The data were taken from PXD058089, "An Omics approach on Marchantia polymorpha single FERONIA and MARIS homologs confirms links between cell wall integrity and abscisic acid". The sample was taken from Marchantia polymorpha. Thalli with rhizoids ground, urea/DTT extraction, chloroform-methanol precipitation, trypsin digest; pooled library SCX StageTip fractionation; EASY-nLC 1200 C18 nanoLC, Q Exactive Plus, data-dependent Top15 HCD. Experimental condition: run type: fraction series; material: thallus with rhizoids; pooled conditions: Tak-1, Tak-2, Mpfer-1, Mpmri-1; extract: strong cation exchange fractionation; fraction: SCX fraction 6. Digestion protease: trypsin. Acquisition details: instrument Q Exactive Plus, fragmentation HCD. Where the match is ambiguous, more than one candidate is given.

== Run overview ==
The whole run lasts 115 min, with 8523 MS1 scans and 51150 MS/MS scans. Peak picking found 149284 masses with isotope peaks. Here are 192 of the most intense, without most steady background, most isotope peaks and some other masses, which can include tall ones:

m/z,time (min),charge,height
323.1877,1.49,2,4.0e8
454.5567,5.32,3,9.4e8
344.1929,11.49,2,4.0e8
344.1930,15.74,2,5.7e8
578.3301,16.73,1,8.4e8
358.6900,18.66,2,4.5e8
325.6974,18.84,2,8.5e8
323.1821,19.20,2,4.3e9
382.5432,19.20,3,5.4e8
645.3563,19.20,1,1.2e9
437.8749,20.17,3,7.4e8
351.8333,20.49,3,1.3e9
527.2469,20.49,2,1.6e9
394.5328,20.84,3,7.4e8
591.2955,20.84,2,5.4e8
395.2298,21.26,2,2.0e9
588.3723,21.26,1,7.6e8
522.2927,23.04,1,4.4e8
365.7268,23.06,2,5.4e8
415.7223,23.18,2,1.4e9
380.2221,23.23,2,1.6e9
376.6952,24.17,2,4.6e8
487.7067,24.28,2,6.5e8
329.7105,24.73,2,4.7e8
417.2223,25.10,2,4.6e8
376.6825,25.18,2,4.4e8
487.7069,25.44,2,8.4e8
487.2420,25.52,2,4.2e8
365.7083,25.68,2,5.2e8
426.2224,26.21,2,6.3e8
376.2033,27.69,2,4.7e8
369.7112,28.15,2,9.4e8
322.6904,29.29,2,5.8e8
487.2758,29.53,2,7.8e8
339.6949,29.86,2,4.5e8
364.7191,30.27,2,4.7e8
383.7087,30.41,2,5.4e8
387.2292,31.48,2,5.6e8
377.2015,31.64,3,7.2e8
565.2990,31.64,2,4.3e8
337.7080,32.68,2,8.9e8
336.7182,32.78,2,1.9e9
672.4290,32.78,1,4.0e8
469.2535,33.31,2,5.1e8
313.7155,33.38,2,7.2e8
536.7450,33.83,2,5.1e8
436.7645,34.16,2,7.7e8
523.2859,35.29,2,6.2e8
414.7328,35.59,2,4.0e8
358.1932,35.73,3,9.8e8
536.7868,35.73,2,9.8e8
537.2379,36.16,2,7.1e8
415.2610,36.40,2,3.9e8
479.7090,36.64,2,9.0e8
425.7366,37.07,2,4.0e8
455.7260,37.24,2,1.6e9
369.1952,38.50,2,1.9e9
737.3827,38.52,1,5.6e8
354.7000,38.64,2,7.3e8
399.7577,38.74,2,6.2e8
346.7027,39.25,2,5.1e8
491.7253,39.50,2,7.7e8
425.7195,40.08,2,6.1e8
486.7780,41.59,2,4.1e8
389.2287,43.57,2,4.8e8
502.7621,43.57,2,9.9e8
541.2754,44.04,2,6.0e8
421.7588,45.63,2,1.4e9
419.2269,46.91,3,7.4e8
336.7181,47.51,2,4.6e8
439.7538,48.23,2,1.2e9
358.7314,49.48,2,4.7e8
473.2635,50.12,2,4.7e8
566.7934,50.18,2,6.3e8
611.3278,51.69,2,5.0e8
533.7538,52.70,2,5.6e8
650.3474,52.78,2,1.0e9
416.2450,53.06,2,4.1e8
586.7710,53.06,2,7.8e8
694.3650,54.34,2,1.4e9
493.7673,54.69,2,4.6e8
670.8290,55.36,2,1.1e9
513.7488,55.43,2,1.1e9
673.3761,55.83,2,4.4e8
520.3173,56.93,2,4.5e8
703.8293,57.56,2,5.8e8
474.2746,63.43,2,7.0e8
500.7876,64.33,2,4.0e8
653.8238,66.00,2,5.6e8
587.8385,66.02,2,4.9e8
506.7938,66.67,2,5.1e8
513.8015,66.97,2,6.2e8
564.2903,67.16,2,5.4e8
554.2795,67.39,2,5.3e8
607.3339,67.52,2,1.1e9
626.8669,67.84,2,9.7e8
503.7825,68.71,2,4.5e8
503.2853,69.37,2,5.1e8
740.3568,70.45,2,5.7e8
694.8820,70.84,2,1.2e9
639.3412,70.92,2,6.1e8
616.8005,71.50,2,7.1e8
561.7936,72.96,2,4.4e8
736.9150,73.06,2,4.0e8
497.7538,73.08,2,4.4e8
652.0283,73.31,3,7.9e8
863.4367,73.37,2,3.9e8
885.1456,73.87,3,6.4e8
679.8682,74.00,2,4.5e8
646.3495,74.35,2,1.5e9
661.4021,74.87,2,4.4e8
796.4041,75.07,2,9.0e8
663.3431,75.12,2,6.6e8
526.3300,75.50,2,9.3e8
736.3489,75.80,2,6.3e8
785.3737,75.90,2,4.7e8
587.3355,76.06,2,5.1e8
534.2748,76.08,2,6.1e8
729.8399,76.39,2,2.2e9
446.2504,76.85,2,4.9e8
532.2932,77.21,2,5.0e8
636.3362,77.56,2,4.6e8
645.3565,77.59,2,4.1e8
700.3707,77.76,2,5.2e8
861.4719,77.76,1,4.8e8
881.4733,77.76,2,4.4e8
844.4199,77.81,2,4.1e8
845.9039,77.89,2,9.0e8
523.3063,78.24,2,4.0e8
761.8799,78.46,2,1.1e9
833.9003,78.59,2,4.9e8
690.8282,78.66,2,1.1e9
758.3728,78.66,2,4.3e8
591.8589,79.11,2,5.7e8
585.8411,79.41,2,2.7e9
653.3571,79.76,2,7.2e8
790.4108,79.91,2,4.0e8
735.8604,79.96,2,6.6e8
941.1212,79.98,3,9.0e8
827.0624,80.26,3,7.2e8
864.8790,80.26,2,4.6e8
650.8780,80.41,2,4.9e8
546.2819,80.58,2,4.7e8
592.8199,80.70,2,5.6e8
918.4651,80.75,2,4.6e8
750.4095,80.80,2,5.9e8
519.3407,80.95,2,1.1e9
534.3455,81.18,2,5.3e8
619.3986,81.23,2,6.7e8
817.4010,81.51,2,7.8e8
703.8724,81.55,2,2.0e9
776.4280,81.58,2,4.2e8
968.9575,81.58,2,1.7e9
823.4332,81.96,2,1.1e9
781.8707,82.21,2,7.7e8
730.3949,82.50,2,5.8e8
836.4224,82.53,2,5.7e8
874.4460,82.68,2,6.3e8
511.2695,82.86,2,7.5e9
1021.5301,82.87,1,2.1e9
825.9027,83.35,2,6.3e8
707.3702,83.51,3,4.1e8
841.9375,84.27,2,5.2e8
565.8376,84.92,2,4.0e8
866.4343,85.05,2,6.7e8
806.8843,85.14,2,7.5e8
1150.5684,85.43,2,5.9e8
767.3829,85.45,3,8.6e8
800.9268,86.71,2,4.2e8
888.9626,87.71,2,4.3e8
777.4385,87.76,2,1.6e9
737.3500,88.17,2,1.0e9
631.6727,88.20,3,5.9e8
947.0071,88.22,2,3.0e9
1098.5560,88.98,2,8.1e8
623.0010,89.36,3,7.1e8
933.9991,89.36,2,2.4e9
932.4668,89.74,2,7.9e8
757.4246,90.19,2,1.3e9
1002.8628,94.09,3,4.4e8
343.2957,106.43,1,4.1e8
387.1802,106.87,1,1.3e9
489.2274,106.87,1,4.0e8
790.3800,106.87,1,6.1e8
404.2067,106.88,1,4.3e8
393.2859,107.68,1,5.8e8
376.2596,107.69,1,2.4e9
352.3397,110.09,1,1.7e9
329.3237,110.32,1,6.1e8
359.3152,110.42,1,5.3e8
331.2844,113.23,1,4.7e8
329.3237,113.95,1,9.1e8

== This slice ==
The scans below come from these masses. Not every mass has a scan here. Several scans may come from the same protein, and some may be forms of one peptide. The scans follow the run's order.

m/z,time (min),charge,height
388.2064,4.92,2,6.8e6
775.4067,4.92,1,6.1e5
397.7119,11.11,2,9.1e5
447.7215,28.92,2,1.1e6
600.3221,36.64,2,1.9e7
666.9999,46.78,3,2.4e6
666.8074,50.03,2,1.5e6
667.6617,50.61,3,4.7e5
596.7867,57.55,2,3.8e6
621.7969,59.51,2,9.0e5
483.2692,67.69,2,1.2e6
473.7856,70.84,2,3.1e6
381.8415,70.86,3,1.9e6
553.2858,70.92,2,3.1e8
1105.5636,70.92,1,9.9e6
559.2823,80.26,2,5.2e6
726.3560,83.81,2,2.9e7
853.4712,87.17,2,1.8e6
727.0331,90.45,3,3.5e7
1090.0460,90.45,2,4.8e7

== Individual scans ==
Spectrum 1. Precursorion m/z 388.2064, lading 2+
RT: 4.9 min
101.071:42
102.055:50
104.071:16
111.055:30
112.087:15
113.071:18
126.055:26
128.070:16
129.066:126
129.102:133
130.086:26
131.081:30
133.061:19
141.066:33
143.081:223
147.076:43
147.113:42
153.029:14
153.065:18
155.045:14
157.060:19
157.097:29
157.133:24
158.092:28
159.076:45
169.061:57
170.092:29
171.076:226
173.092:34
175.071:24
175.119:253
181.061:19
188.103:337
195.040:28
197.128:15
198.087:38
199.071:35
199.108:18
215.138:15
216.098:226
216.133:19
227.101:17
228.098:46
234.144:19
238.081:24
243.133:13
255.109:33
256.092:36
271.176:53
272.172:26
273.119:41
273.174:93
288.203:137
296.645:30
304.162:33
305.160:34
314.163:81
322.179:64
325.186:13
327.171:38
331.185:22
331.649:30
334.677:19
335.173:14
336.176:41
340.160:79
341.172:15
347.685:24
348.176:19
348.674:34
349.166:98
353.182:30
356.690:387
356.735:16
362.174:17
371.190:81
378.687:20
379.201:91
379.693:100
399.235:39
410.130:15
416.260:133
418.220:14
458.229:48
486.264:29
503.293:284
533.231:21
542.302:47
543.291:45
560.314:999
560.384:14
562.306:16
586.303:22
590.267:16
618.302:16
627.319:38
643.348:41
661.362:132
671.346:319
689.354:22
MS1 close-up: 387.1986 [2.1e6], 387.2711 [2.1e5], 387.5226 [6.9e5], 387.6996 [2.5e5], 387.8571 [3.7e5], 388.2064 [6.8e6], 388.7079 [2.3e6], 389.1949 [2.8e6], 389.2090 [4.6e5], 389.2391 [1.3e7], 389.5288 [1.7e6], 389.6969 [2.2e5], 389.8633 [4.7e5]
Likeliest peptide: NTGSQLR
Assignment confidence: 99%
Source protein: Uncharacterized protein (Mp_3g14860, A0AAF6B0W9)
Fragment assignments:
560.314 y5
188.103 a2
503.293 y4
175.119 y1
216.098 b2
288.203 y2
416.260 y3
661.362 y6
379.693 p-NH3++
379.201 p-H2O++
322.179 y6-H2O++
271.176 y2-NH3
542.302 y5-H2O
543.291 y5-NH3
159.076 TG internal
101.071 imm. Q
273.119 b3
643.348 y6-H2O
399.235 y3-NH3
198.087 b2-H2O
256.092 b3-NH3
199.071 b2-NH3
141.066 TG-H2O internal
255.109 b3-H2O
131.081 TG-CO internal
486.264 y4-NH3
158.092 y1-NH3
331.185 y6++
112.087 imm. R-NH3

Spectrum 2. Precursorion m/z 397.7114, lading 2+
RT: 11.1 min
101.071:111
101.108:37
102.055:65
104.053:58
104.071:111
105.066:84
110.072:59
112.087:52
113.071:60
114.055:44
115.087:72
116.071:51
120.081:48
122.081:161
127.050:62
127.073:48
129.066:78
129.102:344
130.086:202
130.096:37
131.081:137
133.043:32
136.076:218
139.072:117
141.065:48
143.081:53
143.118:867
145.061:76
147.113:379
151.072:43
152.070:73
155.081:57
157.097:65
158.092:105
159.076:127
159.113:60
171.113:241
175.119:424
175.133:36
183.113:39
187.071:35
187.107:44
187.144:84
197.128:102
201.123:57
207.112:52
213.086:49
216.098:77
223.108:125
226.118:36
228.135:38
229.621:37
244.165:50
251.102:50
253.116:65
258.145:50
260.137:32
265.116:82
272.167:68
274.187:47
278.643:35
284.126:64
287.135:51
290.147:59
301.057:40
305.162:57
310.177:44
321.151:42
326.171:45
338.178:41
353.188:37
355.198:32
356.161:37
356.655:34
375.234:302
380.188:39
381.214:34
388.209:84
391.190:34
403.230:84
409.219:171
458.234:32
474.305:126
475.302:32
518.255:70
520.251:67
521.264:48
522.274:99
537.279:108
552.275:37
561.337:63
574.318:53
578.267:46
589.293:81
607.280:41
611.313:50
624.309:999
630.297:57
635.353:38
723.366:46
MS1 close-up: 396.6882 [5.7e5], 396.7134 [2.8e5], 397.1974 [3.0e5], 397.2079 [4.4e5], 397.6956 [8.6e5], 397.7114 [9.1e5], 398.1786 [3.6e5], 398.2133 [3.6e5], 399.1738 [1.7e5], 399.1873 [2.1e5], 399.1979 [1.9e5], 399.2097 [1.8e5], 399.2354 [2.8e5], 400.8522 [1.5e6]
Likeliest peptide: AVSQAYR
Assignment confidence: 99%
Source protein: Uncharacterized protein (Mp_3g09390, A0AAF6AZ08)
Fragment assignments:
624.309 y5
143.118 a2
175.119 y1
171.113 b2
136.076 imm. Y
409.219 y3
101.071 imm. Q
537.279 y4
158.092 y1-NH3
520.251 y4-NH3
112.087 imm. R-NH3
287.135 SQA internal
258.145 b3
607.280 y5-NH3
338.178 y2
353.188 y6-H2O++

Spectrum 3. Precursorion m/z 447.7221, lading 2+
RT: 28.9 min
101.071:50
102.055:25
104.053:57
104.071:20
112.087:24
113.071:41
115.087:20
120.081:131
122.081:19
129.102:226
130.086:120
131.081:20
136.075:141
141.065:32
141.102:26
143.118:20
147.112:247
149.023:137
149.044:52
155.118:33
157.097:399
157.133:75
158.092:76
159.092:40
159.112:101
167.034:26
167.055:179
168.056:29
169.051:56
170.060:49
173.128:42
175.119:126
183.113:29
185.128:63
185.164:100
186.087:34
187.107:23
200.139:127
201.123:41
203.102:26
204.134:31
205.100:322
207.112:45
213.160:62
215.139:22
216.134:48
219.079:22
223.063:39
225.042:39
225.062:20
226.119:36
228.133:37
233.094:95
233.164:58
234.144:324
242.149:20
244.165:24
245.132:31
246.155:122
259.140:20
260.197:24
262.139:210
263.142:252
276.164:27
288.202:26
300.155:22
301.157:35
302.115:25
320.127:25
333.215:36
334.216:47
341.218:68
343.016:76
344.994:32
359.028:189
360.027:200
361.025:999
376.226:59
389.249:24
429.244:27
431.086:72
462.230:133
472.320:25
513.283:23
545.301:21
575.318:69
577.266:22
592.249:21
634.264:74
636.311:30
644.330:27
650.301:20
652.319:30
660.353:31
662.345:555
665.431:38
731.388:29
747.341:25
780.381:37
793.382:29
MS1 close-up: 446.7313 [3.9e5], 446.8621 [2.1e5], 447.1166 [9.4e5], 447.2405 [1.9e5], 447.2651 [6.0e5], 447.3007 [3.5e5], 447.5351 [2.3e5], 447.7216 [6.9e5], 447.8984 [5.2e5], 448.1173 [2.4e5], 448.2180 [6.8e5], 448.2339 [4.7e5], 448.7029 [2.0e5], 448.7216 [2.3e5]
Likeliest peptide: TMSISEAR
Assignment confidence: 99%
Source protein: Uncharacterized protein (Mp_3g09390, A0AAF6AZ08)
Fragment assignments:
662.345 y6
205.100 a2
462.230 y4
175.119 y1
246.155 y2
233.094 b2
158.092 y1-NH3
575.318 y5
104.053 imm. M
793.382 y7
644.330 y6-H2O
302.115 b3-H2O
102.055 imm. E
320.127 b3
112.087 imm. R-NH3

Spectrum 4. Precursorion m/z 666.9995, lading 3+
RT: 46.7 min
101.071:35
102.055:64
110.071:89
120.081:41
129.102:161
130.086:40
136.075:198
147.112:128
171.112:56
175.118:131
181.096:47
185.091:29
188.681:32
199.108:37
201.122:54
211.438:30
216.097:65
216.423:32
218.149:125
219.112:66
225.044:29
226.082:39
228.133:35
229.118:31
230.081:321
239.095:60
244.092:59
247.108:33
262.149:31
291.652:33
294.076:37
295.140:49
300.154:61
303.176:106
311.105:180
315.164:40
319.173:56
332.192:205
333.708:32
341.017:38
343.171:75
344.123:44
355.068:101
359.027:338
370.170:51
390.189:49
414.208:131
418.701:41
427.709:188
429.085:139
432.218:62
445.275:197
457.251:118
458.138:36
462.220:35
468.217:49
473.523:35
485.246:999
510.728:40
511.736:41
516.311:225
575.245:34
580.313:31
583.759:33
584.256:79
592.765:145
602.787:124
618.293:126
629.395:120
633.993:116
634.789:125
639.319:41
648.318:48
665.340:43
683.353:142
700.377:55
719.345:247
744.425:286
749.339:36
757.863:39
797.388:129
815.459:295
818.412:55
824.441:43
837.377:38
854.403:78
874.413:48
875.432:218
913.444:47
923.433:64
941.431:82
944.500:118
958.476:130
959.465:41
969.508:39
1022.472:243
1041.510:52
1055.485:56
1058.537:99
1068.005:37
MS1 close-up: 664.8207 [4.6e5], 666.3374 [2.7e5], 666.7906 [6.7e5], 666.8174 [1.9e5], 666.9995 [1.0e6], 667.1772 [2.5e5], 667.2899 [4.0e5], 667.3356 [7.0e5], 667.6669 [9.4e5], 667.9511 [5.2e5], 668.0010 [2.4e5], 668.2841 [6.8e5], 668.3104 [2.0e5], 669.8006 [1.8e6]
Likeliest peptide: RADAAPTNGSNEADLALNAK
Assignment confidence: 99%
Source protein: glutathione gamma-glutamylcysteinyltransferase (AXG93_2062s1230, A0A176VFF5)
Fragment assignments:
485.246 b5
815.459 y8
744.425 y7
516.311 y5
332.192 y3
445.275 y4
427.709 b9++
129.102 y1-H2O
592.765 b12++
414.208 b4
797.388 b8
147.112 y1
218.149 y2
629.395 y6
457.251 a5
944.500 y9
1058.537 y10
941.431 b10
584.256 b12-NH3++
854.403 b9
343.171 b3
216.097 TN internal
102.055 imm. E
923.433 b10-H2O
300.154 ADL internal
244.092 NE internal
1055.485 b11
171.112 PT-CO internal
201.122 y2-NH3
1041.510 y10-NH3
370.170 PTNG internal
468.217 b5-NH3
390.189 b8-H2O++
913.444 a10
181.096 PT-H2O internal
665.340 b7-H2O
418.701 b9-H2O++
315.164 y3-NH3
130.086 y1-NH3
226.082 NE-H2O internal
837.377 b9-NH3
199.108 PT internal
462.220 b10-H2O++
228.133 LN internal
583.759 b12-H2O++
291.652 b6++
229.118 DL internal
Further peaks fit a co-eluting peptide: YM[+15.9949]M[+15.9949]GVTWEQR/2 at m/z 666.79, with y1 175.118, y2 303.176, b2 311.105, y3 432.218, b3 458.138, y4 618.293, y5 719.345, y6 818.412, y7 875.432, y8 1022.472

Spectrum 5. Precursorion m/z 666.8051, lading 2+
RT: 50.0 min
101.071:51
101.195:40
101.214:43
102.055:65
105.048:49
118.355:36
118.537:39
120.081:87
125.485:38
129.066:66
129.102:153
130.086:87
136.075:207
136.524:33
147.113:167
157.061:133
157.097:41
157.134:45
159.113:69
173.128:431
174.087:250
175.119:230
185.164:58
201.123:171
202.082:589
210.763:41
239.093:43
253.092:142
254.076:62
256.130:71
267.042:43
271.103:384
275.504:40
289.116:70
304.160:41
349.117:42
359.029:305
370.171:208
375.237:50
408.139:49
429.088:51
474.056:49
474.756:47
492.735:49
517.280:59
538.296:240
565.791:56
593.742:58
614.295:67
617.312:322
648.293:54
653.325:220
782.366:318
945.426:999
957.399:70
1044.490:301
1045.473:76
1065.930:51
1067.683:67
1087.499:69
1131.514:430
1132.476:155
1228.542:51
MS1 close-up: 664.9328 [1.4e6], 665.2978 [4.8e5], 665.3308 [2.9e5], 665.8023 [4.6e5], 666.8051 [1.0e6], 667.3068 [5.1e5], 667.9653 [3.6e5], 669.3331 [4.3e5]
Likeliest peptide: NSSVYEDYTVR
Assignment confidence: 99%
Source protein: Nitroreductase domain-containing protein (AXG93_406s1050, A0A176VB70)
Fragment assignments:
945.426 y7
202.082 b2
173.128 TV-CO internal
1131.514 y9
271.103 b3-H2O
782.366 y6
1044.490 y8
174.087 a2
538.296 y4
175.119 y1
653.325 y5
370.171 b4-H2O
136.075 imm. Y
201.123 TV internal
289.116 b3
102.055 imm. E
375.237 y3
408.139 YED internal

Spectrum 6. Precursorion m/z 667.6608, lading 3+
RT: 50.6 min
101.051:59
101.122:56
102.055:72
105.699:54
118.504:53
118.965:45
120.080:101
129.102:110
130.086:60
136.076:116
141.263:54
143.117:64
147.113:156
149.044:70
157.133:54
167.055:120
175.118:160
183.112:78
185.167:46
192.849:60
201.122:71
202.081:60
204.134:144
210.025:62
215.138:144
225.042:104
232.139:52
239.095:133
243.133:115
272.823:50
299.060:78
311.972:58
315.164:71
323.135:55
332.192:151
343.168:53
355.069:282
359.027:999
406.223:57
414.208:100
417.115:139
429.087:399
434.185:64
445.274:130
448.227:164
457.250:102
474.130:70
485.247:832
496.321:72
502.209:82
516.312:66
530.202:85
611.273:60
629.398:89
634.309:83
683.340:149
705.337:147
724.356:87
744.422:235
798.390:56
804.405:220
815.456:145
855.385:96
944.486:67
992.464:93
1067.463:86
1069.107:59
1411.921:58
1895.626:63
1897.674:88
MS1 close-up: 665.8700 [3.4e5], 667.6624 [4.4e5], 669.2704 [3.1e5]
Likeliest peptide: RADAAPTN[+0.9840]GSNEADLALNAK picked at isotope +1
Assignment confidence: 85%
Source protein: glutathione gamma-glutamylcysteinyltransferase (AXG93_2062s1230, A0A176VFF5)
Fragment assignments:
485.247 b5
744.422 y7
147.113 y1
332.192 y3
683.340 b7
815.456 y8
445.274 y4
129.102 y1-H2O
457.250 a5
414.208 b4
855.385 b9
629.398 y6
102.055 imm. E
201.122 y2-NH3
315.164 y3-NH3
944.486 y9
516.312 y5
130.086 y1-NH3
343.168 b3

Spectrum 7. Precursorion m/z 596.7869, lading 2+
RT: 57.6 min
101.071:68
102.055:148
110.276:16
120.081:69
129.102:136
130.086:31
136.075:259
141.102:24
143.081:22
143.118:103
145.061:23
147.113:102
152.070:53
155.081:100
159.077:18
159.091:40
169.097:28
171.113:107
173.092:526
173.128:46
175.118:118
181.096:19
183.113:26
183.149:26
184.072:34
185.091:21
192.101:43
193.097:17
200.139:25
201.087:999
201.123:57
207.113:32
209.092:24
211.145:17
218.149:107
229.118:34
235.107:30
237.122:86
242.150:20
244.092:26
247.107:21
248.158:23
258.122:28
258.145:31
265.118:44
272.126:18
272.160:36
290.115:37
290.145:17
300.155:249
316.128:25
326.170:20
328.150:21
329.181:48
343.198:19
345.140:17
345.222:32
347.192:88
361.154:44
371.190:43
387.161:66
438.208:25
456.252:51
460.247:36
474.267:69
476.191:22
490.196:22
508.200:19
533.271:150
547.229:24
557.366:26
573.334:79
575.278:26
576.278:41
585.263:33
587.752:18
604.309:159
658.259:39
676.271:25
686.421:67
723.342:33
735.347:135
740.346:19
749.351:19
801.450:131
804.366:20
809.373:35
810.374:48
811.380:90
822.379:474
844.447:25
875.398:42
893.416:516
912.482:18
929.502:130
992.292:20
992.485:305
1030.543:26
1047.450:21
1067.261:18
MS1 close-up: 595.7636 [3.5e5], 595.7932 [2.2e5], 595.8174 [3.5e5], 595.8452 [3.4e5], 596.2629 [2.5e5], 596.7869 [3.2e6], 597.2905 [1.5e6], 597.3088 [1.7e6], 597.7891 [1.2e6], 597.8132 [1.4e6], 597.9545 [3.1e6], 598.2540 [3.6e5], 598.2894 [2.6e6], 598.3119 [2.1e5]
Likeliest peptide: AEVASMAWEAK
Assignment confidence: 99%
Source protein: Uncharacterized protein (Mp_3g14860, A0AAF6B0W9)
Fragment assignments:
201.087 b2
173.092 a2
893.416 y8
822.379 y7
992.485 y9
300.155 b3
604.309 y5
533.271 y4
102.055 imm. E
129.102 y1-H2O
735.347 y6
171.113 VA internal
218.149 y2
143.118 VA-CO internal
147.113 y1
347.192 y3
201.123 y2-NH3
329.181 y3-H2O
361.154 ASMA internal
371.190 b4
875.398 y8-H2O
159.091 imm. W
290.115 ASM internal
272.160 a3
229.118 EV internal
130.086 y1-NH3
258.145 VAS internal
258.122 AW internal
316.128 WE internal
438.208 y8-H2O++
200.139 y2-H2O
476.191 SMAW internal
804.366 y7-H2O
343.198 a4
159.077 AS internal
Further peaks fit a co-eluting peptide: YTQDLVEAVR/2 at m/z 597.31, with y1 175.118, b2 265.118, y3 345.222, y4 474.267, b4 508.200, y5 573.334, y6 686.421, y7 801.450, y8 929.502

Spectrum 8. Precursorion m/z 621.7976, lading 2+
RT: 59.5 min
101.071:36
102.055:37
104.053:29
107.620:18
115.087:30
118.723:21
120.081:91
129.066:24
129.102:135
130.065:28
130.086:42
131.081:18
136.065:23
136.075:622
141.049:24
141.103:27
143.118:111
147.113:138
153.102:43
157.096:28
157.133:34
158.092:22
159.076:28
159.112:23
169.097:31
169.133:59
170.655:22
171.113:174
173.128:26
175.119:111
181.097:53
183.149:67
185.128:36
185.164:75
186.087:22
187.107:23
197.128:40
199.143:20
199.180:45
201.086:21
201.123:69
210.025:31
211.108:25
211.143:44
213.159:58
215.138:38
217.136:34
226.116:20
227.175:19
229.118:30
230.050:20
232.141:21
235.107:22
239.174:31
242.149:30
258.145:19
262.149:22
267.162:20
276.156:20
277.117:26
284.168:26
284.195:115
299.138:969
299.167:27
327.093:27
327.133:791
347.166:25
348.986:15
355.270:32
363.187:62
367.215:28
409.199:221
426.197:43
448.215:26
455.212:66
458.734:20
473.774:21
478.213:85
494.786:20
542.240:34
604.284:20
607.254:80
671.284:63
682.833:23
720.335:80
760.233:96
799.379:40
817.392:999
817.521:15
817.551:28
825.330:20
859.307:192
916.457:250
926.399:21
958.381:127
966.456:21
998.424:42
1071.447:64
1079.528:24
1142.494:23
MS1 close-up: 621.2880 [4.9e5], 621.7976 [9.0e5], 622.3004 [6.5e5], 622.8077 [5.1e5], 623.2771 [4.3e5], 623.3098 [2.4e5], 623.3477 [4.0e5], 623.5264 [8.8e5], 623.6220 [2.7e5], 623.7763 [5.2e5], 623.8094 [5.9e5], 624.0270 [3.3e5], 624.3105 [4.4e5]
Likeliest peptide: YYVPLEDSEK
Assignment confidence: 99%
Source protein: AP complex subunit sigma (Mp_1g19570, A0AAF6ARY4)
Fragment assignments:
817.392 y7
299.138 a2
327.133 b2
136.075 imm. Y
916.457 y8
409.199 y7++
147.113 y1
129.102 y1-H2O
478.213 y4
607.254 y5
720.335 y6
183.149 PL-CO internal
455.212 PLED internal
671.284 PLEDSE internal
363.187 y3
169.133 VP-CO internal
211.143 PL internal
426.197 b3
130.086 y1-NH3
197.128 VP internal
799.379 y7-H2O
102.055 imm. E
1079.528 y9
276.156 y2
458.734 y8++
258.145 y2-H2O

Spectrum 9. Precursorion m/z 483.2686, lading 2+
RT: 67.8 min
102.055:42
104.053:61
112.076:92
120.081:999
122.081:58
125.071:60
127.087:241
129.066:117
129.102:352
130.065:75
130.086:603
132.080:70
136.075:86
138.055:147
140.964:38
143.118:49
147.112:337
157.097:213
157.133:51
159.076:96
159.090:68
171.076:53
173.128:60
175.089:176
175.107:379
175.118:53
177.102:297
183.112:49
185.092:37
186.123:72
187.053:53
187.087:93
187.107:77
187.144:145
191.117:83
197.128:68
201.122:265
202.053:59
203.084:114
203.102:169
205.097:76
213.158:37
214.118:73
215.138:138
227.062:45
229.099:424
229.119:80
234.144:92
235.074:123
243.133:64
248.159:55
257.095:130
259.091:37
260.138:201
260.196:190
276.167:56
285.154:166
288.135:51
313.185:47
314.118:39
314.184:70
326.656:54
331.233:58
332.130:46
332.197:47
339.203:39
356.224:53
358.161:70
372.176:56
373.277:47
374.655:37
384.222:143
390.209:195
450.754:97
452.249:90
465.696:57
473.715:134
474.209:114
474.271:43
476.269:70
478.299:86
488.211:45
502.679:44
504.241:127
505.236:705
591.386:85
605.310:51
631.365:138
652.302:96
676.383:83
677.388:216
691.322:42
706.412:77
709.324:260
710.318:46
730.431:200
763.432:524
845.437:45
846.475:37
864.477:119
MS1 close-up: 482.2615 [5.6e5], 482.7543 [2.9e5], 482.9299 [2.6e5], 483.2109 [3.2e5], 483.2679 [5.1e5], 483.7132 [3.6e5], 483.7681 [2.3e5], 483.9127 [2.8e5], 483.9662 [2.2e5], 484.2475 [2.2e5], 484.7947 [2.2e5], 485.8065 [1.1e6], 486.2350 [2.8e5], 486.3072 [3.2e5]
Likeliest peptide: TTGDLFAIK
Assignment confidence: 99%
Source protein: non-specific serine/threonine protein kinase (AXG93_4027s1180, A0A176W8B3)
Fragment assignments:
120.081 imm. F
130.086 y1-NH3
763.432 y7
175.107 a2
129.102 y1-H2O
147.112 y1
260.196 y2
203.102 b2
864.477 y8
478.299 y4
591.386 y5
706.412 y6
331.233 y3
332.197 LFA internal
846.475 y8-H2O
185.092 b2-H2O

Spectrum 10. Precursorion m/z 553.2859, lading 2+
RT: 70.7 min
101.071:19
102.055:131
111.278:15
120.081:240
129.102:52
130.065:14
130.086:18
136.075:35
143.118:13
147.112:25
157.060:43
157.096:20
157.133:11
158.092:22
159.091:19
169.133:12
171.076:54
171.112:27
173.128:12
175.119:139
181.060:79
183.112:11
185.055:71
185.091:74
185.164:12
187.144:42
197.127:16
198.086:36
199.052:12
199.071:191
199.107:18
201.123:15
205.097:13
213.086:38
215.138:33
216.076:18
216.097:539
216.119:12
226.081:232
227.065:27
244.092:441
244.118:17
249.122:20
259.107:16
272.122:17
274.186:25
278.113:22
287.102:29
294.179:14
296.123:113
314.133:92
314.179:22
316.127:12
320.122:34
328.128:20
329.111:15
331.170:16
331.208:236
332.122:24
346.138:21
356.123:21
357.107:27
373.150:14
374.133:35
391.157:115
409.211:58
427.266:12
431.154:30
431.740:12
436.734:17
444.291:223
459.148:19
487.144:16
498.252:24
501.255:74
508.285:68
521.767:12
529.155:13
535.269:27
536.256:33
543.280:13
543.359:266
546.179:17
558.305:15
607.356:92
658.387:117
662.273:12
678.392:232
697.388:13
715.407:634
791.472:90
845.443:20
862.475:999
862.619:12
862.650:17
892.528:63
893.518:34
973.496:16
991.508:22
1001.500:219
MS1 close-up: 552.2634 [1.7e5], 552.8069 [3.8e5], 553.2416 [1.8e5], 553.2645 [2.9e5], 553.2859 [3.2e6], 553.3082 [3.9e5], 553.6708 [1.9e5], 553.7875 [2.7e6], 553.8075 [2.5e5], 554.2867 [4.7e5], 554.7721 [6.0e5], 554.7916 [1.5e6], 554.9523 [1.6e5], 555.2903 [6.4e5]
Likeliest peptide: NEFGDVIGVR
Assignment confidence: 99%
Source protein: Chlorophyll a-b binding protein, chloroplastic (AXG93_2284s1010, A0A176VRB8)
Fragment assignments:
862.475 y8
715.407 y7
216.097 a2
244.092 b2
543.359 y5
120.081 imm. F
331.208 y3
226.081 b2-H2O
444.291 y4
175.119 y1
102.055 imm. E
658.387 y6
391.157 b3
129.102 GV-CO internal
374.133 b3-NH3
320.122 FGD internal
431.154 b4-NH3
227.065 b2-NH3
171.112 IG internal
274.186 y2
991.508 y9
314.179 y3-NH3
158.092 y1-NH3
845.443 y8-NH3
157.096 GV internal
546.179 b5-NH3
272.122 GDV internal
373.150 b3-H2O
143.118 IG-CO internal
205.097 FG internal
431.740 y8++
662.273 b6
427.266 y4-NH3

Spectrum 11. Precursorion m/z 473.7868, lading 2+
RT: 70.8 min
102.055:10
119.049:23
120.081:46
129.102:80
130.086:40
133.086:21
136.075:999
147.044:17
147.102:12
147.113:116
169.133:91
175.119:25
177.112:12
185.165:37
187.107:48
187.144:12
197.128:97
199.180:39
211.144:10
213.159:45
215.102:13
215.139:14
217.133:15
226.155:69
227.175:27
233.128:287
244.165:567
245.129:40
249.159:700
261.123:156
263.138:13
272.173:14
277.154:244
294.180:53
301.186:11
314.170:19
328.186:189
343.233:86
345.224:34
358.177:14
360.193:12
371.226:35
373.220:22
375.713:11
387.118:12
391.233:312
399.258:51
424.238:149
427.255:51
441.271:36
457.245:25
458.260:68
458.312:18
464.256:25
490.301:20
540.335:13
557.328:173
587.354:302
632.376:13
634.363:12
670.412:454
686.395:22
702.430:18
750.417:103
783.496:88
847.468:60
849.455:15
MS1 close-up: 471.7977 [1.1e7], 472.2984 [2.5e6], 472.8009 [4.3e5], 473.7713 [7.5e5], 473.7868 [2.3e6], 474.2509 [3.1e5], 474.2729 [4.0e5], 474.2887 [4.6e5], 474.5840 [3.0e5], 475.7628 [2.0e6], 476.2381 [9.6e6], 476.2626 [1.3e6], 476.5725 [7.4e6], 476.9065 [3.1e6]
Likeliest peptide: YLIVDVPK
Assignment confidence: 90%
Source protein: glutathione gamma-glutamylcysteinyltransferase (AXG93_2062s1230, A0A176VFF5)
Fragment assignments:
136.075 imm. Y
249.159 a2
244.165 y2
670.412 y6
277.154 b2
328.186 IVD internal
557.328 y5
147.113 y1
197.128 VP internal
169.133 VP-CO internal
783.496 y7
343.233 y3
129.102 y1-H2O
226.155 y2-H2O
458.260 y4
427.255 IVDV internal
187.107 VD-CO internal
213.159 IV internal
130.086 y1-NH3
199.180 LI-CO internal
185.165 IV-CO internal
441.271 LIVD internal
227.175 LI internal
314.170 VDV internal
215.102 VD internal

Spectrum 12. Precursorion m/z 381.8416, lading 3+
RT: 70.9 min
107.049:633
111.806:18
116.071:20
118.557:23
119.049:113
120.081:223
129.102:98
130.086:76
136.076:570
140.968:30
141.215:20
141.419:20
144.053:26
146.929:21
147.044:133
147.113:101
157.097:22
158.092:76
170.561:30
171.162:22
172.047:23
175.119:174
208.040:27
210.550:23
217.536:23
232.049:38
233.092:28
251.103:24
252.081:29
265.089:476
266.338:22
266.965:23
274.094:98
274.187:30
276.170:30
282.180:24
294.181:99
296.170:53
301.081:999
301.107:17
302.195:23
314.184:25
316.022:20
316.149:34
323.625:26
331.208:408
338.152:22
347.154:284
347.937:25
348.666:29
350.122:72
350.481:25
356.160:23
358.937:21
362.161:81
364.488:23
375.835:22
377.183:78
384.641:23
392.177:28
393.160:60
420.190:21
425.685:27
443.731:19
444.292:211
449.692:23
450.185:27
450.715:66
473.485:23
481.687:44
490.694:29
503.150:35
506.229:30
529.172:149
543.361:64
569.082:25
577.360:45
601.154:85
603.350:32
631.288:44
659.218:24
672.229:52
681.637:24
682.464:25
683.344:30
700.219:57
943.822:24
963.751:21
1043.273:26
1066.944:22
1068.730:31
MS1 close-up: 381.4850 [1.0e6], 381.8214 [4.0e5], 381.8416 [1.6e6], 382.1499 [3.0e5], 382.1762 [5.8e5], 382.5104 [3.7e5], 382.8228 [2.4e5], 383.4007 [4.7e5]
Compared with scan 10, the neutral mass is about 37.95 Da heavier. The peaks in common include scan 10's y1, y2, y3, y4 and y5. Shifted by that mass, divided by the ion's charge: that scan's b6 to 700.219, y8++ to 450.715.
Likeliest peptide: NEFGDVIGVR + a calcium ion in place of two protons (+37.947 Da) (site open)
Assignment confidence: 90%
Source protein: Chlorophyll a-b binding protein, chloroplastic (AXG93_2284s1010, A0A176VRB8)
Fragment assignments:
331.208 y3
120.081 imm. F
444.292 y4
175.119 y1
601.154 b5
377.183 y7++
158.092 y1-NH3
450.715 y8++
543.361 y5
700.219 b6
672.229 a6
274.187 y2
506.229 y9-H2O++
348.666 y6++
314.184 y3-NH3
375.835 p-H2O+++

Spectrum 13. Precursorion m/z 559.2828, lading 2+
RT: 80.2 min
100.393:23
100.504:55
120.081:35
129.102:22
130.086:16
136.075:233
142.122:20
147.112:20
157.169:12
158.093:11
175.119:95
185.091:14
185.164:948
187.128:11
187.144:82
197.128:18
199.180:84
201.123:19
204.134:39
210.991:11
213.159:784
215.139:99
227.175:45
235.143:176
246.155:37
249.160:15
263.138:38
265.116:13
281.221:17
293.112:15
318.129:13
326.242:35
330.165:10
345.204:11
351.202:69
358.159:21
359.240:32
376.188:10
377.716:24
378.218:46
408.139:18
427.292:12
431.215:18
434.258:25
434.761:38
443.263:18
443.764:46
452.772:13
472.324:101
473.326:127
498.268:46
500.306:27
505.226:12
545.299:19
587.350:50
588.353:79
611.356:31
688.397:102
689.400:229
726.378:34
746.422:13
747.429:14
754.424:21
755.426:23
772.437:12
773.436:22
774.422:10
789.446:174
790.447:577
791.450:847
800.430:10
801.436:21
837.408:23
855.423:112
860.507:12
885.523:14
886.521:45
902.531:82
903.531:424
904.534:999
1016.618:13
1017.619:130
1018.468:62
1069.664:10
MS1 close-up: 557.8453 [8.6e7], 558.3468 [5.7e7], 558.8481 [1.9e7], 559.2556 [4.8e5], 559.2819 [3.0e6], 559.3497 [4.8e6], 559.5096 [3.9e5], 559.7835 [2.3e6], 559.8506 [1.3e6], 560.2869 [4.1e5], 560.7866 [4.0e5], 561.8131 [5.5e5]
Likeliest peptide: VYEDLFFGK
Assignment confidence: 90%
Source protein: Uncharacterized protein (Mp_3g14860, A0AAF6B0W9)
Fragment assignments:
136.075 imm. Y
235.143 a2
855.423 y7
351.202 y3
498.268 y4
204.134 y2
263.138 b2
120.081 imm. F
726.378 y6
611.356 y5
837.408 y7-H2O
129.102 y1-H2O
147.112 y1
130.086 y1-NH3
Further peaks fit a co-eluting peptide: VLITTDLLAR/2 at m/z 557.84, with y1 175.119, b2 213.159, y2 246.155, b3 326.242, y3 359.240, b4 427.292, y4 472.324, y5 587.350, y6 688.397, y7 789.446, y8 902.531

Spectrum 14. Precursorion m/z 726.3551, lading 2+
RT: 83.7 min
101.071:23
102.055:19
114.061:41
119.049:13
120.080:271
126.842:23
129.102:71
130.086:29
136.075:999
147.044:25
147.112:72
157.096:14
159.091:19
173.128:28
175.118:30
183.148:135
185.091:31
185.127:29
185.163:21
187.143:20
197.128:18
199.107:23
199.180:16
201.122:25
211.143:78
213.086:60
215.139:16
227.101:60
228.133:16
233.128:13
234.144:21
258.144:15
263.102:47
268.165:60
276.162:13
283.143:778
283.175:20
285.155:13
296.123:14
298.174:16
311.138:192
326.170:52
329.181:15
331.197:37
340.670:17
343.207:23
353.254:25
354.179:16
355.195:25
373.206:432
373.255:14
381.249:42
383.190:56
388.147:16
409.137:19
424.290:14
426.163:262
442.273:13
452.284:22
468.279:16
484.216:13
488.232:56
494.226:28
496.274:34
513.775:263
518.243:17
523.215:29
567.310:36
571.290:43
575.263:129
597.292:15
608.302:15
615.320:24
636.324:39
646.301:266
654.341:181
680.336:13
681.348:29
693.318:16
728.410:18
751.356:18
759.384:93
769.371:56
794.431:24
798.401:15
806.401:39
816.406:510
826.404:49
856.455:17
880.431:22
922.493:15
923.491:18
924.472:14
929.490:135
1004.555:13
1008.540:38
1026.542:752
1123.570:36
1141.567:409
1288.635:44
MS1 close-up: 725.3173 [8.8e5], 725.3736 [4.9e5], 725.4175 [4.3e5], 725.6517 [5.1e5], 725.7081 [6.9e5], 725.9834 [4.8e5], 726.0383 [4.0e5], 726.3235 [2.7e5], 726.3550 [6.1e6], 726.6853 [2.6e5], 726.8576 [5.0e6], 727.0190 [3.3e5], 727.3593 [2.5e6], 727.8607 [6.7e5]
Likeliest peptide: YFDPLGLASDPEK
Assignment confidence: 99%
Source protein: Chlorophyll a-b binding protein, chloroplastic (AXG93_2284s1010, A0A176VRB8)
Fragment assignments:
136.075 imm. Y
283.143 a2
1026.542 y10
816.406 y8
373.206 y3
1141.567 y11
120.080 imm. F
646.301 y6
513.775 y10++
426.163 b3
311.138 b2
183.148 PL-CO internal
929.490 y9
575.263 y5
759.384 y7
211.143 PL internal
147.112 y1
129.102 y1-H2O
227.101 PE internal
213.086 DP internal
268.165 PLG internal
383.190 DPLG internal
488.232 y4
326.170 DPL internal
263.102 FD internal
1288.635 y12
571.290 y11++
381.249 PLGL internal
806.401 b7
1008.540 y10-H2O
185.091 DP-CO internal
523.215 b4
130.086 y1-NH3
185.127 LA internal
355.195 y3-H2O
199.107 PE-CO internal
452.284 PLGLA internal
102.055 imm. E
693.318 b6
258.144 y2-H2O
798.401 y8-H2O
329.181 GLAS internal

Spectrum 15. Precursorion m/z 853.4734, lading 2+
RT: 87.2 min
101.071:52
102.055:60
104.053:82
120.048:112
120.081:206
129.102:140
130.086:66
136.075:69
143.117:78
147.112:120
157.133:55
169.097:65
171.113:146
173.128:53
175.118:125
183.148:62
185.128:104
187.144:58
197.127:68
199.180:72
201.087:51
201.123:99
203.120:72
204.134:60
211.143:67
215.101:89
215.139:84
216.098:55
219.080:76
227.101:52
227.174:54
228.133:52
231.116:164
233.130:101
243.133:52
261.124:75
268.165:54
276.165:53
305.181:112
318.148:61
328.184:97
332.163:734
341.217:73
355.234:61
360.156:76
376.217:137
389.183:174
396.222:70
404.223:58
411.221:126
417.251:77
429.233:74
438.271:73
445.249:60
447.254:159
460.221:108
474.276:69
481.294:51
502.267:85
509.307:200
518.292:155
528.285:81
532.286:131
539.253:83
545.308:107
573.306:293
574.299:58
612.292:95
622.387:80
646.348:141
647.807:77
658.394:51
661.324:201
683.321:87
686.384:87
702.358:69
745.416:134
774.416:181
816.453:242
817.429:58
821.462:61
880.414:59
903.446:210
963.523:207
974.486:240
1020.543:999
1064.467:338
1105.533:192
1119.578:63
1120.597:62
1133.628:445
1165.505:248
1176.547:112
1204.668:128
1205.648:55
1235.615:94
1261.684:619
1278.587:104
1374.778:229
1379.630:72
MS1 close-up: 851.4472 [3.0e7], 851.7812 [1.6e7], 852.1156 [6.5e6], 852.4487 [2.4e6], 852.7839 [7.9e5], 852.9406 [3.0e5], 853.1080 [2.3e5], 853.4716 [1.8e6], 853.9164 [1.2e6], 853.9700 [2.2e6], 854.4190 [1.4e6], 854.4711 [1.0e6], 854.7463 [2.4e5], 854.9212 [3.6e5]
Likeliest peptide: LAM[+15.9949]IGALGFAVQAAATGK
Assignment confidence: 99%
Source protein: Chlorophyll a-b binding protein, chloroplastic (AXG93_2284s1010, A0A176VRB8)
Fragment assignments:
1020.543 y11
332.163 b3
1261.684 y14
1133.628 y12
573.306 b6
816.453 y9
1374.778 y15
963.523 y10
120.081 imm. F
509.307 b6-CH4SO
389.183 AM[+15.9949]IG internal
447.254 y5
518.292 y6
171.113 IG internal
646.348 y7
129.102 y1-H2O
376.217 y4
745.416 y8
1204.668 y13
147.112 y1
305.181 y3
545.308 a6
185.128 b2
233.130 M[+15.9949]I-CO internal
686.384 b7
502.267 b5
104.053 imm. M
622.387 b7-CH4SO
143.117 IG-CO internal
417.251 a4
219.080 AM[+15.9949] internal
261.124 M[+15.9949]I internal
438.271 b5-CH4SO
474.276 a5
130.086 y1-NH3
355.234 IGAL internal
318.148 M[+15.9949]IG internal
821.462 p-CH4SO++
204.134 y2
445.249 b4
157.133 a2
268.165 b3-CH4SO
228.133 VQ internal
101.071 imm. Q
658.394 a7

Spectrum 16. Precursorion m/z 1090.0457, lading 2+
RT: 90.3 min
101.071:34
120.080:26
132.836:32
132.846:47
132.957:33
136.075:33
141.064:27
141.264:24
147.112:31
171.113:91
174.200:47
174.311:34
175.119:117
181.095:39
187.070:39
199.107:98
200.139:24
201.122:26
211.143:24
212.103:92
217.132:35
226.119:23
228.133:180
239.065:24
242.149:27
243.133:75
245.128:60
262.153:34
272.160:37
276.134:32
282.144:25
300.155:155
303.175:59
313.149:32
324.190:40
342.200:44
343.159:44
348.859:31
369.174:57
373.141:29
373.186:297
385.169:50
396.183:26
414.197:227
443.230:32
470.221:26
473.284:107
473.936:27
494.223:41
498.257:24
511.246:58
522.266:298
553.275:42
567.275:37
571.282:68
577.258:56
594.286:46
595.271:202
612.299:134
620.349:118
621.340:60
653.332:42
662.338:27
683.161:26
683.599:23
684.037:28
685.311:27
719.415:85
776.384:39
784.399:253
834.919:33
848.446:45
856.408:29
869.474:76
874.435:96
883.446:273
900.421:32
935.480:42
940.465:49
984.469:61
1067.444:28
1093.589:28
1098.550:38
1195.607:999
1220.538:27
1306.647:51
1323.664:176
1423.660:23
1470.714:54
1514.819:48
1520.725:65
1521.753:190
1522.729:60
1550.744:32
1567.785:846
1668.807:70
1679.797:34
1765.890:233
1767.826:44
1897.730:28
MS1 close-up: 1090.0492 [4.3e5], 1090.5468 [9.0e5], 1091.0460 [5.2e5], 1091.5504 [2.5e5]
Likeliest peptide: ADLNPTPFQPYSEVFGLQR
Assignment confidence: 99%
Source protein: Chlorophyll a-b binding protein, chloroplastic (AXG93_2284s1010, A0A176VRB8)
Fragment assignments:
1195.607 y10
1567.785 y13
373.186 PFQ internal
883.446 y15++
784.399 y13++
1765.890 y15
414.197 b4
595.271 b6-NH3
228.133 LN internal
1323.664 y11
300.155 b3
612.299 b6
620.349 y5
175.119 y1
473.284 y4
199.107 PT internal
874.435 y15-H2O++
212.103 NP internal
171.113 GL internal
719.415 y6
1668.807 y14
571.282 PTPFQ internal
984.469 b9
245.128 PF internal
303.175 y2
511.246 b5
1470.714 y12
1306.647 y11-NH3
940.465 y16++
594.286 b6-H2O
848.446 y7
343.159 DLN internal
653.332 y11-H2O++
935.480 y8
494.223 b5-NH3
181.095 PT-H2O internal
187.070 b2
1098.550 y9
272.160 a3
217.132 PF-CO internal
101.071 imm. Q
834.919 y14++
136.075 imm. Y
276.134 FQ internal
1550.744 y13-NH3
313.149 NPT internal
443.230 PTPF internal
856.408 b8
662.338 y11++
242.149 LQ internal
396.183 b4-H2O
120.080 imm. F
282.144 b3-H2O
200.139 LN-CO internal
226.119 QP internal

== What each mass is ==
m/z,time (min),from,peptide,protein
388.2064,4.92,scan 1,NTGSQLR,Uncharacterized protein (A0AAF6B0W9)
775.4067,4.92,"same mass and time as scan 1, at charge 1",NTGSQLR,Uncharacterized protein (A0AAF6B0W9)
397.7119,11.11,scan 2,AVSQAYR,Uncharacterized protein (A0AAF6AZ08)
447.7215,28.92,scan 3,TMSISEAR,Uncharacterized protein (A0AAF6AZ08)
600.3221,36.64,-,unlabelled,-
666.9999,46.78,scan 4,RADAAPTNGSNEADLALNAK,glutathione gamma-glutamylcysteinyltransferase (A0A176VFF5)
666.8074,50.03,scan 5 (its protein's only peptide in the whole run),NSSVYEDYTVR,Nitroreductase domain-containing protein (A0A176VB70) (rests on one peptide)
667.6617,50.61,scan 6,RADAAPTN[+0.9840]GSNEADLALNAK picked at isotope +1,glutathione gamma-glutamylcysteinyltransferase (A0A176VFF5)
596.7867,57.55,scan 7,AEVASMAWEAK,Uncharacterized protein (A0AAF6B0W9)
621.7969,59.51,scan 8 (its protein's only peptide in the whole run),YYVPLEDSEK,AP complex subunit sigma (A0AAF6ARY4) (rests on one peptide)
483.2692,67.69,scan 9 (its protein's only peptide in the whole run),TTGDLFAIK,non-specific serine/threonine protein kinase (A0A176W8B3) (rests on one peptide)
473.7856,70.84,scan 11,YLIVDVPK,glutathione gamma-glutamylcysteinyltransferase (A0A176VFF5)
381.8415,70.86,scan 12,"NEFGDVIGVR and a calcium ion in place of two protons (+37.947 Da), position not fixed by the fragments","Chlorophyll a-b binding protein, chloroplastic (A0A176VRB8)"
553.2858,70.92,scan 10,NEFGDVIGVR,"Chlorophyll a-b binding protein, chloroplastic (A0A176VRB8)"
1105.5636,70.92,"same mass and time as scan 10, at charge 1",NEFGDVIGVR,"Chlorophyll a-b binding protein, chloroplastic (A0A176VRB8)"
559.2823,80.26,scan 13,VYEDLFFGK,Uncharacterized protein (A0AAF6B0W9)
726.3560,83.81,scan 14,YFDPLGLASDPEK,"Chlorophyll a-b binding protein, chloroplastic (A0A176VRB8)"
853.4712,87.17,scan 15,LAM[+15.9949]IGALGFAVQAAATGK,"Chlorophyll a-b binding protein, chloroplastic (A0A176VRB8)"
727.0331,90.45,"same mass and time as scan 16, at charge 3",ADLNPTPFQPYSEVFGLQR,"Chlorophyll a-b binding protein, chloroplastic (A0A176VRB8)"
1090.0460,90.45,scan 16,ADLNPTPFQPYSEVFGLQR,"Chlorophyll a-b binding protein, chloroplastic (A0A176VRB8)"

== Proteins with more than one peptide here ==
- Scans 1, 7 and 13: 3 peptides of Uncharacterized protein (Mp_3g14860, A0AAF6B0W9). These scans cover residues 72-80, 173-179 and 212-222 of its 243 residues.
- Scans 2 and 3: 2 peptides of Uncharacterized protein (Mp_3g09390, A0AAF6AZ08). These scans cover residues 20-26 and 52-59 of its 119 residues.
- Scans 4, 6 and 11: 2 peptides of glutathione gamma-glutamylcysteinyltransferase (AXG93_2062s1230, A0A176VFF5). These scans cover residues 242-249 and 289-308 of its 530 residues.
- Scans 10, 12, 14, 15 and 16: 4 peptides of Chlorophyll a-b binding protein, chloroplastic (AXG93_2284s1010, A0A176VRB8). These scans cover residues 121-130, 135-153, 240-252 and 266-283 of its 307 residues.